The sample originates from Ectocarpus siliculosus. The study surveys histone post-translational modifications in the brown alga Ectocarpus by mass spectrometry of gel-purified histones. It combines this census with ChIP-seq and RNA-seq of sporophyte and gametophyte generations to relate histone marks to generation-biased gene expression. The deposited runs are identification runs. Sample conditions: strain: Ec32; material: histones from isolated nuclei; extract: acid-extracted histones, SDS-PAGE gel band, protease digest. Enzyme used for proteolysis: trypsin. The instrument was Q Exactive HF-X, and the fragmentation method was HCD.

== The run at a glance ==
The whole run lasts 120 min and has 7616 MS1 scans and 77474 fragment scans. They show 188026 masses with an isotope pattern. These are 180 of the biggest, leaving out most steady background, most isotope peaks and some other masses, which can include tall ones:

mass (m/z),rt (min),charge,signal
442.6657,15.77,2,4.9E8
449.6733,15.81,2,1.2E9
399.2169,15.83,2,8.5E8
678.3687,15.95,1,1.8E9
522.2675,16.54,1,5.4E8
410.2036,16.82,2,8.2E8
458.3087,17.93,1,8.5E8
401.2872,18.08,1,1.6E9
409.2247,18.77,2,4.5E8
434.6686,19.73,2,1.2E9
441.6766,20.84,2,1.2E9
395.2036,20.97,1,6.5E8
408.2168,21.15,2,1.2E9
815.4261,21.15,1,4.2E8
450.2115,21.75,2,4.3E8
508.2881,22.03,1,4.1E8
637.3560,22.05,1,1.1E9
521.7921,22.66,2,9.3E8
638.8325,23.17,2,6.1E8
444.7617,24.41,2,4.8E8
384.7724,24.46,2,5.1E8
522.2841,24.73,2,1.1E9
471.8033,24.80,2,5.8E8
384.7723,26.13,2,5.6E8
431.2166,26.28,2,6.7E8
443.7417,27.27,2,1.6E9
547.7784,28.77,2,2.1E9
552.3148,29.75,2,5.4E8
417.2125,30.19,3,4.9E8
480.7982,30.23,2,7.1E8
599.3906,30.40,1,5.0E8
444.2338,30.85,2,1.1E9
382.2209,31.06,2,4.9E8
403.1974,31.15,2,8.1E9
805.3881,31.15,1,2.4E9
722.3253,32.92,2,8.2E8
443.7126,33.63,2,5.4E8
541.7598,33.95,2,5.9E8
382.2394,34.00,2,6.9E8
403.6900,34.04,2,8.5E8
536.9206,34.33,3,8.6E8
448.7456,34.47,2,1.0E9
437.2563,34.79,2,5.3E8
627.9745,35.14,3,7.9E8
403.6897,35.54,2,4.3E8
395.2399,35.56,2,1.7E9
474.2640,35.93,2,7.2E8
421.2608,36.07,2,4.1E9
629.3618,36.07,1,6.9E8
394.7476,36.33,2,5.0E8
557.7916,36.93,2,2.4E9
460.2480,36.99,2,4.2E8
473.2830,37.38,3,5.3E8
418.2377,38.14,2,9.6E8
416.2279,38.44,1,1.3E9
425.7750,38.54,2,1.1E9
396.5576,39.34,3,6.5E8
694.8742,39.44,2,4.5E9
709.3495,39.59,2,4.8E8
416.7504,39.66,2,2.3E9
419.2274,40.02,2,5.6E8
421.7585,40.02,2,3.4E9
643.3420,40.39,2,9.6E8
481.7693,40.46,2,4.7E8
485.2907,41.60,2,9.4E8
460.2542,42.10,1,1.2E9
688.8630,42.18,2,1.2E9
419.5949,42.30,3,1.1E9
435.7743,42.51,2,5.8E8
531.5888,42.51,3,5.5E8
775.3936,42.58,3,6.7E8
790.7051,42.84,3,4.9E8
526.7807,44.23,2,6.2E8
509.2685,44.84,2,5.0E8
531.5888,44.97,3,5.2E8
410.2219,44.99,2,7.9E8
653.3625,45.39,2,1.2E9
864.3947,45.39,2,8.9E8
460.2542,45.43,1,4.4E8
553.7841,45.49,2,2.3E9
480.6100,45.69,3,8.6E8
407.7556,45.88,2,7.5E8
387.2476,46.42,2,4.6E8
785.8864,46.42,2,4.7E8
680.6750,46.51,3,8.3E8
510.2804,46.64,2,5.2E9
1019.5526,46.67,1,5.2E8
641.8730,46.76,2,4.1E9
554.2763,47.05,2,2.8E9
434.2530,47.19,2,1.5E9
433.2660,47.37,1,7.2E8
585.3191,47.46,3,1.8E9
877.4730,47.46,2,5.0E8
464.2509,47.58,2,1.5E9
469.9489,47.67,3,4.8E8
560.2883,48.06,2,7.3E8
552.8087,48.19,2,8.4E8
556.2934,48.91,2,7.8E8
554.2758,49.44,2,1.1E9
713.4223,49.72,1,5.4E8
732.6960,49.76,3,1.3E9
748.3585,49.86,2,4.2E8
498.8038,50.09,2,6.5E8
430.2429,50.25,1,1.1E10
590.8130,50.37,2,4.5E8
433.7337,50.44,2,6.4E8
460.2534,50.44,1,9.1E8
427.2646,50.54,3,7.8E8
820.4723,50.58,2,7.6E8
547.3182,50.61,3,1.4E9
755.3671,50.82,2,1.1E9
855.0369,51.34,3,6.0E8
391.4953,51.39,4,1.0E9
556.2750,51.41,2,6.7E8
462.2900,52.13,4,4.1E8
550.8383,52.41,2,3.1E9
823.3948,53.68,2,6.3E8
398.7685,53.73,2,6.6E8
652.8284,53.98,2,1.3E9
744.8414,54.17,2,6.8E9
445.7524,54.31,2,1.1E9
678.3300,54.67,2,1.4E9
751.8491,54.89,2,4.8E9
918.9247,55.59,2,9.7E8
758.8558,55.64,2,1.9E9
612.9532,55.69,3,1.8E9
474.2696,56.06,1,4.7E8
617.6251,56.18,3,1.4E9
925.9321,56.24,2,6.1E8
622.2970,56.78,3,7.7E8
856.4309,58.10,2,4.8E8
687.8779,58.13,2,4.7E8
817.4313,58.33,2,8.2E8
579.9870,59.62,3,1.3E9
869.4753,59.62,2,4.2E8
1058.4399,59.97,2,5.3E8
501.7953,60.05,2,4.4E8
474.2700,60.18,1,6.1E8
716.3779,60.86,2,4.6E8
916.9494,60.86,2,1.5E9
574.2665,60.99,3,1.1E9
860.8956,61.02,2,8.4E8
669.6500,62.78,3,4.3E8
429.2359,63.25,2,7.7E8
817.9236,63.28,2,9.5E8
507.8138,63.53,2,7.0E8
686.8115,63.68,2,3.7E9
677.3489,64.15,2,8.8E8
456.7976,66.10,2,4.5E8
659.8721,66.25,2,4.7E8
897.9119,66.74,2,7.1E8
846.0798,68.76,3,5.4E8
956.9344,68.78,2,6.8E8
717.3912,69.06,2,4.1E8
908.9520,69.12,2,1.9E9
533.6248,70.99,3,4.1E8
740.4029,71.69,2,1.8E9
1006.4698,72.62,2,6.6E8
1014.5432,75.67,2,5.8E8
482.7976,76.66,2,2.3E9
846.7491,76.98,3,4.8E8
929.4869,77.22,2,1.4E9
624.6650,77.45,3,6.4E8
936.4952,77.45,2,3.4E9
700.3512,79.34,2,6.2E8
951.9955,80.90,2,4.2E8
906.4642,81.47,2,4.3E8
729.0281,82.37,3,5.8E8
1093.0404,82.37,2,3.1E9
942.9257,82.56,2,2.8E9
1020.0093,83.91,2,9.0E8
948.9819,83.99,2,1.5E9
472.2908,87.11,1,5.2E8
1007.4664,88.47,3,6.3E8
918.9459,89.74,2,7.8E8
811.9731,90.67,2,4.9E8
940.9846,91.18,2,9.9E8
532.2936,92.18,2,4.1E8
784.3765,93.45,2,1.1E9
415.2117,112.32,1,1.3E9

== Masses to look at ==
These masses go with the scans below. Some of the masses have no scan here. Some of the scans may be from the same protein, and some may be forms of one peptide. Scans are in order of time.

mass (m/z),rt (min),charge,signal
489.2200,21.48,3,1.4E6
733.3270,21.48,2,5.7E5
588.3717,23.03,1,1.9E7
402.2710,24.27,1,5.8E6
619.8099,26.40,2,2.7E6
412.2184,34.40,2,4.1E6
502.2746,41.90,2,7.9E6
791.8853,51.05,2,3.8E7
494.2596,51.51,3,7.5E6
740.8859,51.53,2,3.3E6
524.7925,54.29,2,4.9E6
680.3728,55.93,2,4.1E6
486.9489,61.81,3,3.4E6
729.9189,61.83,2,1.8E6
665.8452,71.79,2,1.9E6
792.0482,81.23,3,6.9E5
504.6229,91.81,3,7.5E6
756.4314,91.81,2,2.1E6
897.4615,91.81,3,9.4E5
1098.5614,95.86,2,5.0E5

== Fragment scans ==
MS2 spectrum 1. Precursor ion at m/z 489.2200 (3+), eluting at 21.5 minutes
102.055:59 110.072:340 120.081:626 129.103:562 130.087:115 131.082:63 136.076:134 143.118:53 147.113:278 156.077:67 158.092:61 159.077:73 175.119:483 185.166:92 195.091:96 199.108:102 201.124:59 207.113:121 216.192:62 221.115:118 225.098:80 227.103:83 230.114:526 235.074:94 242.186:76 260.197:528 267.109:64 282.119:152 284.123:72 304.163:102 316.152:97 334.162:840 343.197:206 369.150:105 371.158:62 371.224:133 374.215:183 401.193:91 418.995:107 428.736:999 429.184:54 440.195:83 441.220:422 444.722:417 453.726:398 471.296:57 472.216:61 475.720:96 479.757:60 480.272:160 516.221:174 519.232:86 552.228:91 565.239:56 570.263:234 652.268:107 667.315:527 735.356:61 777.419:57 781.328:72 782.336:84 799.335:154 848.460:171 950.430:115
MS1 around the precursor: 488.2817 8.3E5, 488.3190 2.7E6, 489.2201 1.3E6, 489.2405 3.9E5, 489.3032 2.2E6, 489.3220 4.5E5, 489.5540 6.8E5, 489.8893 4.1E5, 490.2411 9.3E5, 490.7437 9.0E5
Fragment ions: 334.162 (y5++); 120.081 (immonium F); 667.315 (y5); 175.119 (y1); 441.220 (y3); 110.072 (immonium H); 570.263 (y4); 516.221 (b5); 799.335 (b8); 282.119 (internal-SGH); 207.113 (a2); 221.115 (y3++); 950.430 (y8); 369.150 (internal-SGHS); 304.163 (y2); 475.720 (y8++); 401.193 (a4); 519.232 (y9++); 782.336 (y6); 440.195 (y12+++); 781.328 (b8-H2O); 284.123 (internal-PAD); 371.158 (internal-SPAD); 158.092 (y1-NH3); 102.055 (immonium E); 429.184 (b4)
Top hit: FSGHSPADPEHER, probability 99%
Protein: Pyruvate dehydrogenase (PDH, D8LEK3)

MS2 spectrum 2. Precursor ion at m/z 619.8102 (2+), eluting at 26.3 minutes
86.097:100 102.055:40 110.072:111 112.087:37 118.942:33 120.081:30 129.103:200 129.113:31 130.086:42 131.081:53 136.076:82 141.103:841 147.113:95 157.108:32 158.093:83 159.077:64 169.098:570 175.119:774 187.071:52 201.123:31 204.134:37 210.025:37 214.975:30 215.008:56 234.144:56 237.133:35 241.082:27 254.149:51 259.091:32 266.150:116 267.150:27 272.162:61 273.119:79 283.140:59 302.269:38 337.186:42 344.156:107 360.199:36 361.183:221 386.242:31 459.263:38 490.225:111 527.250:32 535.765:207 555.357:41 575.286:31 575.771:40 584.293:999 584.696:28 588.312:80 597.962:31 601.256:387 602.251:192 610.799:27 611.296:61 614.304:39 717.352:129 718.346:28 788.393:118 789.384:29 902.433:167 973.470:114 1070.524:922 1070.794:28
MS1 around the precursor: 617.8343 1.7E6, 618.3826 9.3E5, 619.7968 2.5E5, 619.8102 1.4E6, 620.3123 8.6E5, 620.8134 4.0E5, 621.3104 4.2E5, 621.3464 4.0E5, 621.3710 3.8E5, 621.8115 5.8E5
Fragment ions: 584.293 (y11++); 1070.524 (y10); 141.103 (a2); 175.119 (y1); 169.098 (b2); 535.765 (y10++); 902.433 (y8); 717.352 (y6); 788.393 (y7); 266.150 (b3); 973.470 (y9); 158.093 (y1-NH3); 588.312 (y5); 611.296 (prec-NH3++); 283.140 (internal-PAN); 337.186 (b4); 102.055 (immonium E); 459.263 (y4); 112.087 (immonium R-NH3); 360.199 (y3); 259.091 (internal-EE); 157.108 (y1-H2O); 527.250 (y10-NH3++); 129.113 (immonium R); 575.286 (y11-H2O++); 241.082 (internal-EE-H2O); 610.799 (prec-H2O++)
Top hit: APPANAEEVNAR, probability 99%
Protein: Pyruvate dehydrogenase (PDH, D8LEK3)

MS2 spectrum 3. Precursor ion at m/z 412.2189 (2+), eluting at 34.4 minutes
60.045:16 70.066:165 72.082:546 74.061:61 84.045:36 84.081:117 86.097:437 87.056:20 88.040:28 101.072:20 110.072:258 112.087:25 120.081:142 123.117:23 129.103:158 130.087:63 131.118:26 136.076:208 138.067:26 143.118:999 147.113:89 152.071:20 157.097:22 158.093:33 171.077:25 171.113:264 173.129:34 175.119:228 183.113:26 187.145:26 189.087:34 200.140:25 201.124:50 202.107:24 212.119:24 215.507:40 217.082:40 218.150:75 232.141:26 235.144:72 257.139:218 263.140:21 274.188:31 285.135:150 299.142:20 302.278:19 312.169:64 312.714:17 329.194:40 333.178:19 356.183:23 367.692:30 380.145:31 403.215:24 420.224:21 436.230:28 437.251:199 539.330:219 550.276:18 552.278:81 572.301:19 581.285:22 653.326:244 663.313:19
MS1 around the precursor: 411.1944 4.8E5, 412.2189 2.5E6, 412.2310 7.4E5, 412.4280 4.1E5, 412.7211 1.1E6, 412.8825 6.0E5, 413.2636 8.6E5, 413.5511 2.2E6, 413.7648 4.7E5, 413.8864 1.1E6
Fragment ions: 143.118 (a2); 72.082 (immonium V); 171.113 (b2); 653.326 (y5); 175.119 (y1); 136.076 (immonium Y); 437.251 (y3); 552.278 (y4); 235.144 (internal-YV-CO); 74.061 (immonium T); 201.124 (internal-VT); 217.082 (internal-TD); 189.087 (internal-TD-CO); 173.129 (internal-VT-CO); 158.093 (y1-NH3); 380.145 (internal-TDY); 274.188 (y2); 367.692 (y6-H2O++); 88.040 (immonium D); 183.113 (internal-VT-H2O); 112.087 (immonium R-NH3); 403.215 (prec-H2O++); 263.140 (internal-YV); 420.224 (y3-NH3)
Top hit: AVTDYVR, probability 80%
Protein: Pyruvate dehydrogenase (PDH, D8LEK3), if the peptide is right

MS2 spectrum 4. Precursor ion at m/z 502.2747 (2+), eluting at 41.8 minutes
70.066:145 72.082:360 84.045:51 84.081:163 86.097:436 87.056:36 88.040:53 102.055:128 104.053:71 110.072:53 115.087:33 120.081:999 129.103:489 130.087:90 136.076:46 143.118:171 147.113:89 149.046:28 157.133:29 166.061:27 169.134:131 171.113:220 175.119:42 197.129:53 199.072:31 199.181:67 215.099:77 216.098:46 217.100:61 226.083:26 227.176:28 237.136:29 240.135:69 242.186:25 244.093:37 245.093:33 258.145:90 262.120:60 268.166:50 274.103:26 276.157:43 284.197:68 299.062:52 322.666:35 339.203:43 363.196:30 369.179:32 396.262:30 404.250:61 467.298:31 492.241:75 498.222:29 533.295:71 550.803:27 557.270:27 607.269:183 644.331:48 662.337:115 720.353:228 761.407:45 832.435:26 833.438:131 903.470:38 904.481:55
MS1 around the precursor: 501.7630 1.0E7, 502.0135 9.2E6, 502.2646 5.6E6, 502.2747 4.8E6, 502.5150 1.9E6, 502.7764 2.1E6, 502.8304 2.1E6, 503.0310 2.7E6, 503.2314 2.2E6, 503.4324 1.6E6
Fragment ions: 86.097 (immonium L/I); 72.082 (immonium V); 720.353 (y6); 171.113 (b2); 607.269 (y5); 143.118 (a2); 833.438 (y7); 102.055 (immonium E); 492.241 (y4); 284.197 (b3); 904.481 (y8); 88.040 (immonium D); 84.045 (immonium E-H2O); 175.119 (y1); 363.196 (y3)
Top hit: VAILDESTR, probability 99%
Protein: Pyruvate dehydrogenase (PDH, D8LEK3)
Likely interfering peptide: FNEDGTLKPVAAVEEKEK [z=4] - 147.113 (y1); 262.120 (b2); 276.157 (y2); 404.250 (y3); 533.295 (y4); 662.337 (y5); 761.407 (y6)

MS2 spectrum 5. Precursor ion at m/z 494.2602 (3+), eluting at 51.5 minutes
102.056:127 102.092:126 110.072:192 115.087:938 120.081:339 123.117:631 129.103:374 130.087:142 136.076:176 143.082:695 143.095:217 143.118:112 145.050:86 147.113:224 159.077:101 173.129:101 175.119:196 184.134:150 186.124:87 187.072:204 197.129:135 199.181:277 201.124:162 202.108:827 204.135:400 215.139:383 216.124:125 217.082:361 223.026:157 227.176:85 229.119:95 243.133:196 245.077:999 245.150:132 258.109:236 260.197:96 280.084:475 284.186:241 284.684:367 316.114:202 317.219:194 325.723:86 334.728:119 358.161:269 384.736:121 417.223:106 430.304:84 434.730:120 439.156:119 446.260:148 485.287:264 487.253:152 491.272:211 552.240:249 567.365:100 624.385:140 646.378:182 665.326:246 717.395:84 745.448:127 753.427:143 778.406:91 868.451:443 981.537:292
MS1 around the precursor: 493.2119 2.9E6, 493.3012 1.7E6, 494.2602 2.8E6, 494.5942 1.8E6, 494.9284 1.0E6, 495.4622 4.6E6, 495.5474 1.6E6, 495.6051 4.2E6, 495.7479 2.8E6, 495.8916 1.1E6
Fragment ions: 115.087 (a2); 143.082 (b2); 868.451 (y8); 204.135 (y2); 129.103 (y1-H2O); 981.537 (y9); 358.161 (internal-DEI); 284.186 (y5++); 258.109 (b3); 147.113 (y1); 491.272 (y9++); 316.114 (internal-ADE); 317.219 (y3); 110.072 (immonium H); 753.427 (y7); 130.087 (y1-NH3); 624.385 (y6); 102.056 (immonium E); 434.730 (y8++); 439.156 (internal-DEGH); 567.365 (y5); 186.124 (y2-H2O); 430.304 (y4)
Top hit: AADEIIDEGHIIGK, probability 99%
Protein: Pyruvate dehydrogenase (PDH, D8LEK3)

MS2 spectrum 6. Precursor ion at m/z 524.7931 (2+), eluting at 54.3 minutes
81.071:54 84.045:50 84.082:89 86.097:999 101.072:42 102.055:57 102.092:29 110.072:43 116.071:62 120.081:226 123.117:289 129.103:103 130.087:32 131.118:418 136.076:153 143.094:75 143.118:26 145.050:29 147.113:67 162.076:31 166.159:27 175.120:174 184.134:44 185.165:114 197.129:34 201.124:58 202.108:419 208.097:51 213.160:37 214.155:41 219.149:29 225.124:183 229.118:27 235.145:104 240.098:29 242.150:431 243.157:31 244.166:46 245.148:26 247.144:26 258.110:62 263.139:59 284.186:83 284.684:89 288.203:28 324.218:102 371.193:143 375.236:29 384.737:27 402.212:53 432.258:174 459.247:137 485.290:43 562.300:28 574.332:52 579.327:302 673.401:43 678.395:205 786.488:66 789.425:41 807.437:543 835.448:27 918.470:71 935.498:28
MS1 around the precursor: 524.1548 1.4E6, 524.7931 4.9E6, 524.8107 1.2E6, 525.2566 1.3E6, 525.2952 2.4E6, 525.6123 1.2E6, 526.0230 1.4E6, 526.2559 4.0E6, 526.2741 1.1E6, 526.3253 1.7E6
Fragment ions: 86.097 (immonium L/I); 807.437 (y7); 242.150 (b2); 579.327 (y5); 120.081 (immonium F); 678.395 (y6); 225.124 (b2-NH3); 432.258 (y4); 175.120 (y1); 371.193 (b3); 459.247 (y8-H2O++); 918.470 (y8-NH3); 258.110 (internal-QE); 201.124 (internal-SL); 102.055 (immonium E); 84.045 (immonium E-H2O); 101.072 (immonium Q); 789.425 (y7-H2O); 214.155 (a2); 219.149 (internal-VF-CO); 240.098 (internal-QE-H2O); 375.236 (y3); 935.498 (y8); 562.300 (y5-NH3); 288.203 (y2); 229.118 (internal-EV); 247.144 (internal-VF)
Top hit: LQEVFGSLR, probability 99%
Protein: Pyruvate dehydrogenase (PDH, D8LEK3)

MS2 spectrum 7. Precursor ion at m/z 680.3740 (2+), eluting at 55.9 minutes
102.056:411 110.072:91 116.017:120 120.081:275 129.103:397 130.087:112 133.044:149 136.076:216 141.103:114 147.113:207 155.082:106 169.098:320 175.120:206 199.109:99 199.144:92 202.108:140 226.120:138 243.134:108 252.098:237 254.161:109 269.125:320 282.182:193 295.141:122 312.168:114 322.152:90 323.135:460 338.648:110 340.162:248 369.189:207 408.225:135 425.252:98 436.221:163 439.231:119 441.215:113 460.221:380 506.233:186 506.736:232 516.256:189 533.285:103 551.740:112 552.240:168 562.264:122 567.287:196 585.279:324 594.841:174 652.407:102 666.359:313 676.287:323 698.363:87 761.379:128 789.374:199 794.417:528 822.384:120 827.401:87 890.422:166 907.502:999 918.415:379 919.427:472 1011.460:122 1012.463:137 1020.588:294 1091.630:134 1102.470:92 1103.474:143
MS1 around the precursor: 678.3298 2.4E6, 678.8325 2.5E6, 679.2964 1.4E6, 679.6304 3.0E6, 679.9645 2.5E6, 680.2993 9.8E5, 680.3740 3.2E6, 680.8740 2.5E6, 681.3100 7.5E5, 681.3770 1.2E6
Fragment ions: 907.502 (y7); 794.417 (y6); 323.135 (b4-NH3); 269.125 (b3); 666.359 (y5); 1020.588 (y8); 340.162 (b4); 252.098 (b3-NH3); 136.076 (immonium Y); 175.120 (y1); 567.287 (y4); 282.182 (internal-PAI); 594.841 (y10++); 436.221 (b5-NH3); 226.120 (internal-GPA); 1091.630 (y9); 439.231 (y3); 312.168 (a4); 322.152 (b4-H2O)
Top hit: NGPAILQVQTYR, probability 99%
Protein: Pyruvate dehydrogenase (PDH, D8LEK3)

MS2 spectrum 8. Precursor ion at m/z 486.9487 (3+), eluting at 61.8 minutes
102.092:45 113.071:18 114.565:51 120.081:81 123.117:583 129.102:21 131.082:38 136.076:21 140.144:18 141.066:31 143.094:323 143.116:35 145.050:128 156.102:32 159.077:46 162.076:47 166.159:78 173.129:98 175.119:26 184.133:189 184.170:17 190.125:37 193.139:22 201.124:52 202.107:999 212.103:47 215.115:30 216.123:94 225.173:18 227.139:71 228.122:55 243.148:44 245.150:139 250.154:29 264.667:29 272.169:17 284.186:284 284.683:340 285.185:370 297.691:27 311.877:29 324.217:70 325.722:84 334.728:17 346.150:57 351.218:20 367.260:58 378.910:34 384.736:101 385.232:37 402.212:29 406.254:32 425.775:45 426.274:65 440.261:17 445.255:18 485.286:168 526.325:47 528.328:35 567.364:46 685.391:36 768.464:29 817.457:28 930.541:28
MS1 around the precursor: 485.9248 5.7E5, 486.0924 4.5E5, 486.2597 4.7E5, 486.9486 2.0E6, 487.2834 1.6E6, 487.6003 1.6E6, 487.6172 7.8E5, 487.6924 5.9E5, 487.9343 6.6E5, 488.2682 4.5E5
Fragment ions: 212.103 (b3-H2O); 159.077 (b2); 131.082 (a2); 141.066 (b2-H2O); 817.457 (y7); 930.541 (y8); 129.102 (y1-H2O); 136.076 (immonium Y); 440.261 (y4)
Top hit: GTAVTVLTYLHGVK, probability 90%
Protein: Pyruvate dehydrogenase (PDH, D8LEK3)

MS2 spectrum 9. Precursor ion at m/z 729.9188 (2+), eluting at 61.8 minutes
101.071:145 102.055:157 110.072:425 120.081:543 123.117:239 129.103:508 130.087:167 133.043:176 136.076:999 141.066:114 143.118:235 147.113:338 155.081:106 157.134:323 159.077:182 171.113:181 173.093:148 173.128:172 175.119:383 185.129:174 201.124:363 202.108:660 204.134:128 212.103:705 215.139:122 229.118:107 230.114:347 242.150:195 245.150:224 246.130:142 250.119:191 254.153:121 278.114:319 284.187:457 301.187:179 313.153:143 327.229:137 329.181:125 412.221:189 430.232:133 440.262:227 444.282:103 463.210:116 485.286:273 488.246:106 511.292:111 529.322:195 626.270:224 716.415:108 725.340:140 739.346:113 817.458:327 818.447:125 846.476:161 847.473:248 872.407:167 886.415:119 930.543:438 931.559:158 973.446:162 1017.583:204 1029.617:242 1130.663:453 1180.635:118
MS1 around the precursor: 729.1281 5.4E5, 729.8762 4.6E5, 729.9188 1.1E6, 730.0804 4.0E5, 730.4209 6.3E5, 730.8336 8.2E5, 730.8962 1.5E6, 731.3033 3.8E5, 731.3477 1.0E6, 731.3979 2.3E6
The same neutral mass as scan 8, at another charge and at about the same time. Shared peaks include scan 8's b2, y4, y7 and y8.
Fragment ions: 136.076 (immonium Y); 212.103 (b3-H2O); 129.103 (y1-H2O); 1130.663 (y10); 930.543 (y8); 110.072 (immonium H); 230.114 (b3); 147.113 (y1); 817.458 (y7); 1029.617 (y9); 440.262 (y4); 412.221 (b5-H2O); 159.077 (b2); 301.187 (a4); 130.087 (y1-NH3); 430.232 (b5); 329.181 (b4); 141.066 (b2-H2O); 511.292 (b6-H2O); 716.415 (y6)
Top hit: GTAVTVLTYLHGVK, probability 99%
Protein: Pyruvate dehydrogenase (PDH, D8LEK3)

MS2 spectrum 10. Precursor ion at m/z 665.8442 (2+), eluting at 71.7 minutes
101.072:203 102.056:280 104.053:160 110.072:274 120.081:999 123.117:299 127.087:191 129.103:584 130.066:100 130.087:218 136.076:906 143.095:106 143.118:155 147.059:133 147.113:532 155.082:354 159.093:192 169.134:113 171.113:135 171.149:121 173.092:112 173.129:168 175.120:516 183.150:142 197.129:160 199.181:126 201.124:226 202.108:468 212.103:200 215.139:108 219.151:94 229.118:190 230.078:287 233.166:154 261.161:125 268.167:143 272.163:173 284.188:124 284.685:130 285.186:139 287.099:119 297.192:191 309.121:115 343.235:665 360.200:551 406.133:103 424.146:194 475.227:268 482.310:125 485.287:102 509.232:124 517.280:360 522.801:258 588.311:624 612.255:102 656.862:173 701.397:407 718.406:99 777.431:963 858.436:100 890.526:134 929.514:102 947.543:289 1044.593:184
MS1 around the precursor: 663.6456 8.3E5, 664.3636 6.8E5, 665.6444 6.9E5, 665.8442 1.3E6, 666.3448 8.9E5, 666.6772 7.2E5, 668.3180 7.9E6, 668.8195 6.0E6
Fragment ions: 120.081 (immonium F); 777.431 (y6); 343.235 (y3); 129.103 (y1-H2O); 147.113 (y1); 517.280 (y4); 947.543 (y8); 230.078 (b2); 522.801 (y9++); 130.087 (y1-NH3); 212.103 (internal-GPG); 424.146 (b5-NH3); 1044.593 (y9); 268.167 (internal-PGI); 890.526 (y7); 287.099 (b3)
Top hit: DNGPGILFC(pam)PVK, probability 90%
Protein: Pyruvate dehydrogenase (PDH, D8LEK3)

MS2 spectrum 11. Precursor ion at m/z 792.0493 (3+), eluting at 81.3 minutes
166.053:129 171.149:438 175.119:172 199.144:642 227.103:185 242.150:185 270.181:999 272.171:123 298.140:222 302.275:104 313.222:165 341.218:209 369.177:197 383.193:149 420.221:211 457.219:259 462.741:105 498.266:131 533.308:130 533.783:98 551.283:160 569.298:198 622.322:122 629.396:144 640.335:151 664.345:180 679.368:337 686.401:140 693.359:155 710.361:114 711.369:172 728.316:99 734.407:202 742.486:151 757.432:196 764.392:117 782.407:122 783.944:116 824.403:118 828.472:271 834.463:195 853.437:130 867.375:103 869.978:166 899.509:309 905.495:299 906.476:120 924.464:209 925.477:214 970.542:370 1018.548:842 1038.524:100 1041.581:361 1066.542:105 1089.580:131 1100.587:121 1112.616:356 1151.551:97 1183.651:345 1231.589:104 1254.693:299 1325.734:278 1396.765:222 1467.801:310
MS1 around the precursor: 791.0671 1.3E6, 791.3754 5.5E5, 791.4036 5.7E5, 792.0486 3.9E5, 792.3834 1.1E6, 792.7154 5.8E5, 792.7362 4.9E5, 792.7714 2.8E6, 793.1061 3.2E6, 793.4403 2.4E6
Fragment ions: 905.495 (y8); 457.219 (b4); 420.221 (y4); 664.345 (y6); 175.119 (y1); 533.308 (y5); 824.403 (b8); 710.361 (b7); 1151.551 (y10)
Top hit: HYGVPGVNVDGQDMLQMLSTGR, probability 90%
Protein: Pyruvate dehydrogenase (PDH, D8LEK3)
Likely interfering peptide: VVAAPEAATVAAAAAAAAAAATAGGKPR [z=3] - 199.144 (b2); 270.181 (b3); 272.171 (y2); 341.218 (b4); 757.432 (y8); 828.472 (y9); 899.509 (y10); 970.542 (y11); 1041.581 (y12); 1112.616 (y13); 1183.651 (y14); 1254.693 (y15); 1325.734 (y16); 1396.765 (y17); 1467.801 (y18)

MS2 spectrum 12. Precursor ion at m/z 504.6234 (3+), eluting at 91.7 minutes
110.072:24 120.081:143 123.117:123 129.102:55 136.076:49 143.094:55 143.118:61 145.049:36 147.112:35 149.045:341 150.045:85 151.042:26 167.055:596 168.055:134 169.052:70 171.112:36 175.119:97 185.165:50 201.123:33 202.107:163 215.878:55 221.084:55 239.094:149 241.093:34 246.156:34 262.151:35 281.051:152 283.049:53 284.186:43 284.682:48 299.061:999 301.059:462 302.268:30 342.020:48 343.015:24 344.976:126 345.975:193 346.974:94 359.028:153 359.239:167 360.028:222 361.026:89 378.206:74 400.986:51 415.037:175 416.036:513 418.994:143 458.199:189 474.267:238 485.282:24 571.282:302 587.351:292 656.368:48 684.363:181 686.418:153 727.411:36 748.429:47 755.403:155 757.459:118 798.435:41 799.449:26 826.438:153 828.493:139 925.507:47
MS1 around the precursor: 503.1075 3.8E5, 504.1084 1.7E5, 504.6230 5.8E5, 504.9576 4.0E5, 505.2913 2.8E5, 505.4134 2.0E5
Fragment ions: 571.282 (b5); 587.351 (y5); 474.267 (y4); 458.199 (b4); 684.363 (b6); 359.239 (y3); 755.403 (b7); 686.418 (y6); 826.438 (b8); 828.493 (y8); 757.459 (y7); 175.119 (y1); 378.206 (b7++); 656.368 (a6); 925.507 (b9); 727.411 (a7); 246.156 (y2)
Top hit: RGEDLIAAVLDLAR, probability 99%
Protein: Pyruvate dehydrogenase (PDH, D8LEK3)

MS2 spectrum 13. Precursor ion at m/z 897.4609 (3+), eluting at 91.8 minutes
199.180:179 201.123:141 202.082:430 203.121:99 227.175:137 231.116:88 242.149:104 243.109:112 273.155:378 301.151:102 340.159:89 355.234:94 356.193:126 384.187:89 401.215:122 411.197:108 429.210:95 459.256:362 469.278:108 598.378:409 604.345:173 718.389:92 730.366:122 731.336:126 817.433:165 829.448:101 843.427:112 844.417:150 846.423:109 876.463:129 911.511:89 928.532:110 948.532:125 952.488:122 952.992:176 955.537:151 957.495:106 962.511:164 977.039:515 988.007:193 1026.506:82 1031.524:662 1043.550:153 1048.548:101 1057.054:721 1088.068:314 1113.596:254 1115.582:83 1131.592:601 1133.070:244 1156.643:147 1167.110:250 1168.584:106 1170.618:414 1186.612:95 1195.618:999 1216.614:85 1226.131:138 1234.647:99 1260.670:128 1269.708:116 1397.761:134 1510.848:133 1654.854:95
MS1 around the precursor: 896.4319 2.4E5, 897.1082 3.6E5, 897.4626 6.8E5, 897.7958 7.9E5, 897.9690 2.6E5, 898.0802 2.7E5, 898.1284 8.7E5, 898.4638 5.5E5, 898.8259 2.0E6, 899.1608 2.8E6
Fragment ions: 1195.618 (y22++); 1031.524 (y18++); 1131.592 (y20++); 202.082 (b3); 598.378 (y5); 273.155 (a4); 1088.068 (y19++); 1167.110 (y21++); 988.007 (y17++); 952.992 (y16++ 13C); 955.537 (y8); 952.488 (y16++); 401.215 (a6); 846.423 (y14++); 411.197 (b6-H2O); 301.151 (b4); 1186.612 (y22-H2O++); 429.210 (b6); 340.159 (b5-H2O); 1216.614 (y10-NH3)
Top hit: SGGVGASISAIVSEELYDELDAPVRR, probability 90%
Protein: Pyruvate dehydrogenase (PDH, D8LEK3)

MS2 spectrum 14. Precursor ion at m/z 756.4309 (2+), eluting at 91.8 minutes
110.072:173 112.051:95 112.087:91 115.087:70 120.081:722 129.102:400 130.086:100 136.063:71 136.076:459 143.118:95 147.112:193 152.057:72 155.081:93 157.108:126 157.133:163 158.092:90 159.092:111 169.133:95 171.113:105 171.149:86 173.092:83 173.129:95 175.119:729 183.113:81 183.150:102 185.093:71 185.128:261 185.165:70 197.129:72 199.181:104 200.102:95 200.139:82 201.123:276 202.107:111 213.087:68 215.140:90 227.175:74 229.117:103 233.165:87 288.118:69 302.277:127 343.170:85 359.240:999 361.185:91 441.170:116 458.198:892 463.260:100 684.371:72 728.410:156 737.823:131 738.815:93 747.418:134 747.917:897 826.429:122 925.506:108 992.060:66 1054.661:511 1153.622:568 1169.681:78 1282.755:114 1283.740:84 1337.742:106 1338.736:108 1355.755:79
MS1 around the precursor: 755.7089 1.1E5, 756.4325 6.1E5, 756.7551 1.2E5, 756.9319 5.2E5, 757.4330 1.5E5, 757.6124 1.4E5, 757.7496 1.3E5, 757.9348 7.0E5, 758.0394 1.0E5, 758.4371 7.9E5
Same neutral mass as scan 12, in a different charge state and at about the same time. Recurring here: that scan's b4, b6, b8, b9, y1 and y3.
Fragment ions: 359.240 (y3); 747.917 (prec-NH3++); 458.198 (b4); 175.119 (y1); 1153.622 (b11); 1054.661 (y10); 201.123 (internal-DL-CO); 185.128 (internal-IA); 157.133 (internal-IA-CO); 747.418 (prec-H2O++); 157.108 (y1-H2O); 826.429 (b8); 441.170 (b4-NH3); 925.506 (b9); 1338.736 (y13-NH3); 1337.742 (b13); 171.113 (internal-AV); 199.181 (internal-LI-CO); 229.117 (internal-DL); 463.260 (b9++); 143.118 (internal-AV-CO); 112.087 (immonium R-NH3); 158.092 (y1-NH3); 343.170 (b3); 1355.755 (y13); 1169.681 (y11); 227.175 (internal-LI); 684.371 (b6)
Top hit: RGEDLIAAVLDLAR, probability 99%
Protein: Pyruvate dehydrogenase (PDH, D8LEK3)

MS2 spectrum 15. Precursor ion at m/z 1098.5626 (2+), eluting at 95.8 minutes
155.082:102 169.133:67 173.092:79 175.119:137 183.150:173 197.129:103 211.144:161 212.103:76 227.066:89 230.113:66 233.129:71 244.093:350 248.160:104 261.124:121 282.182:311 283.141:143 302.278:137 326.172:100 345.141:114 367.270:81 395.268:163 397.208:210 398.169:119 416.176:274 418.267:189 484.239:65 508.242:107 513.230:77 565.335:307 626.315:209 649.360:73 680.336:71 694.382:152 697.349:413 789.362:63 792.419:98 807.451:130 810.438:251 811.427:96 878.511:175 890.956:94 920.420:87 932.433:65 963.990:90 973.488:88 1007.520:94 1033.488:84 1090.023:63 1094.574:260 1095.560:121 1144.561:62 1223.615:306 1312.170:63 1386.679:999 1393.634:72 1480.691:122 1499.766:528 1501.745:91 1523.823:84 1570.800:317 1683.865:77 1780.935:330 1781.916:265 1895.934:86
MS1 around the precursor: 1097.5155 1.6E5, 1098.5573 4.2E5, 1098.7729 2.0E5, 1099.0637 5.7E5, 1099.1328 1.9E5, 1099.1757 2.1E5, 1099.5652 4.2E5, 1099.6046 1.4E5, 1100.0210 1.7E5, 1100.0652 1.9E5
Fragment ions: 1386.679 (y12); 1499.766 (y13); 697.349 (b7); 244.093 (internal-QD); 1780.935 (y16); 1570.800 (y14); 282.182 (internal-PLA); 565.335 (y5); 1223.615 (y11); 416.176 (b4); 1094.574 (y10); 810.438 (b8); 397.208 (internal-DPLA); 626.315 (b6); 418.267 (y4); 183.150 (internal-PL-CO); 395.268 (internal-PLAI); 211.144 (internal-PL); 694.382 (y6); 283.141 (b3-H2O); 807.451 (y7); 398.169 (b4-H2O); 345.141 (internal-TQD); 248.160 (y2); 155.082 (b2-H2O); 326.172 (internal-DPL); 792.419 (b8-H2O); 973.488 (b9); 173.092 (b2); 1683.865 (y15); 513.230 (b5); 212.103 (internal-TQ-H2O); 230.113 (internal-TQ)
Top hit: ATQDPLAIYESEALEFGITK, probability 99%
Protein: Pyruvate dehydrogenase (PDH, D8LEK3)

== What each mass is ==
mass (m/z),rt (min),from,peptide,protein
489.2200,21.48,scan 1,FSGHSPADPEHER,PDH
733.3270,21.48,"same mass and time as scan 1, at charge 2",FSGHSPADPEHER,PDH
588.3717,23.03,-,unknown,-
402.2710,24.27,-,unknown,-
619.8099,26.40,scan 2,APPANAEEVNAR,PDH
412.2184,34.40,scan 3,AVTDYVR (uncertain),"PDH, if the peptide is right"
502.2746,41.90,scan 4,VAILDESTR,PDH
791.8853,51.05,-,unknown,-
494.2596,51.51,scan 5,AADEIIDEGHIIGK,PDH
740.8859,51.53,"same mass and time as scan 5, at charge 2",AADEIIDEGHIIGK,PDH
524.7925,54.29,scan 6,LQEVFGSLR,PDH
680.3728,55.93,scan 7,NGPAILQVQTYR,PDH
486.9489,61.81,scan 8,GTAVTVLTYLHGVK,PDH
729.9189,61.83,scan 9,GTAVTVLTYLHGVK,PDH
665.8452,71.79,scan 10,DNGPGILFC(pam)PVK,PDH
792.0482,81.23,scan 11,HYGVPGVNVDGQDMLQMLSTGR,PDH
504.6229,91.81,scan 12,RGEDLIAAVLDLAR,PDH
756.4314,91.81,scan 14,RGEDLIAAVLDLAR,PDH
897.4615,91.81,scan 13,SGGVGASISAIVSEELYDELDAPVRR,PDH
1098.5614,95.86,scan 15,ATQDPLAIYESEALEFGITK,PDH

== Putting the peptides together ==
- Scans 1, 2, 4, 5, 6, 7, 8, 9, 10, 11, 12, 13, 14 and 15: 12 peptides of Pyruvate dehydrogenase (PDH, D8LEK3). These scans cover residues 306-327, 336-360, 371-390, 439-450, 515-537, 636-647, 681-694, 736-770 and 791-804 of its 806 residues. Scan 3 may belong here too.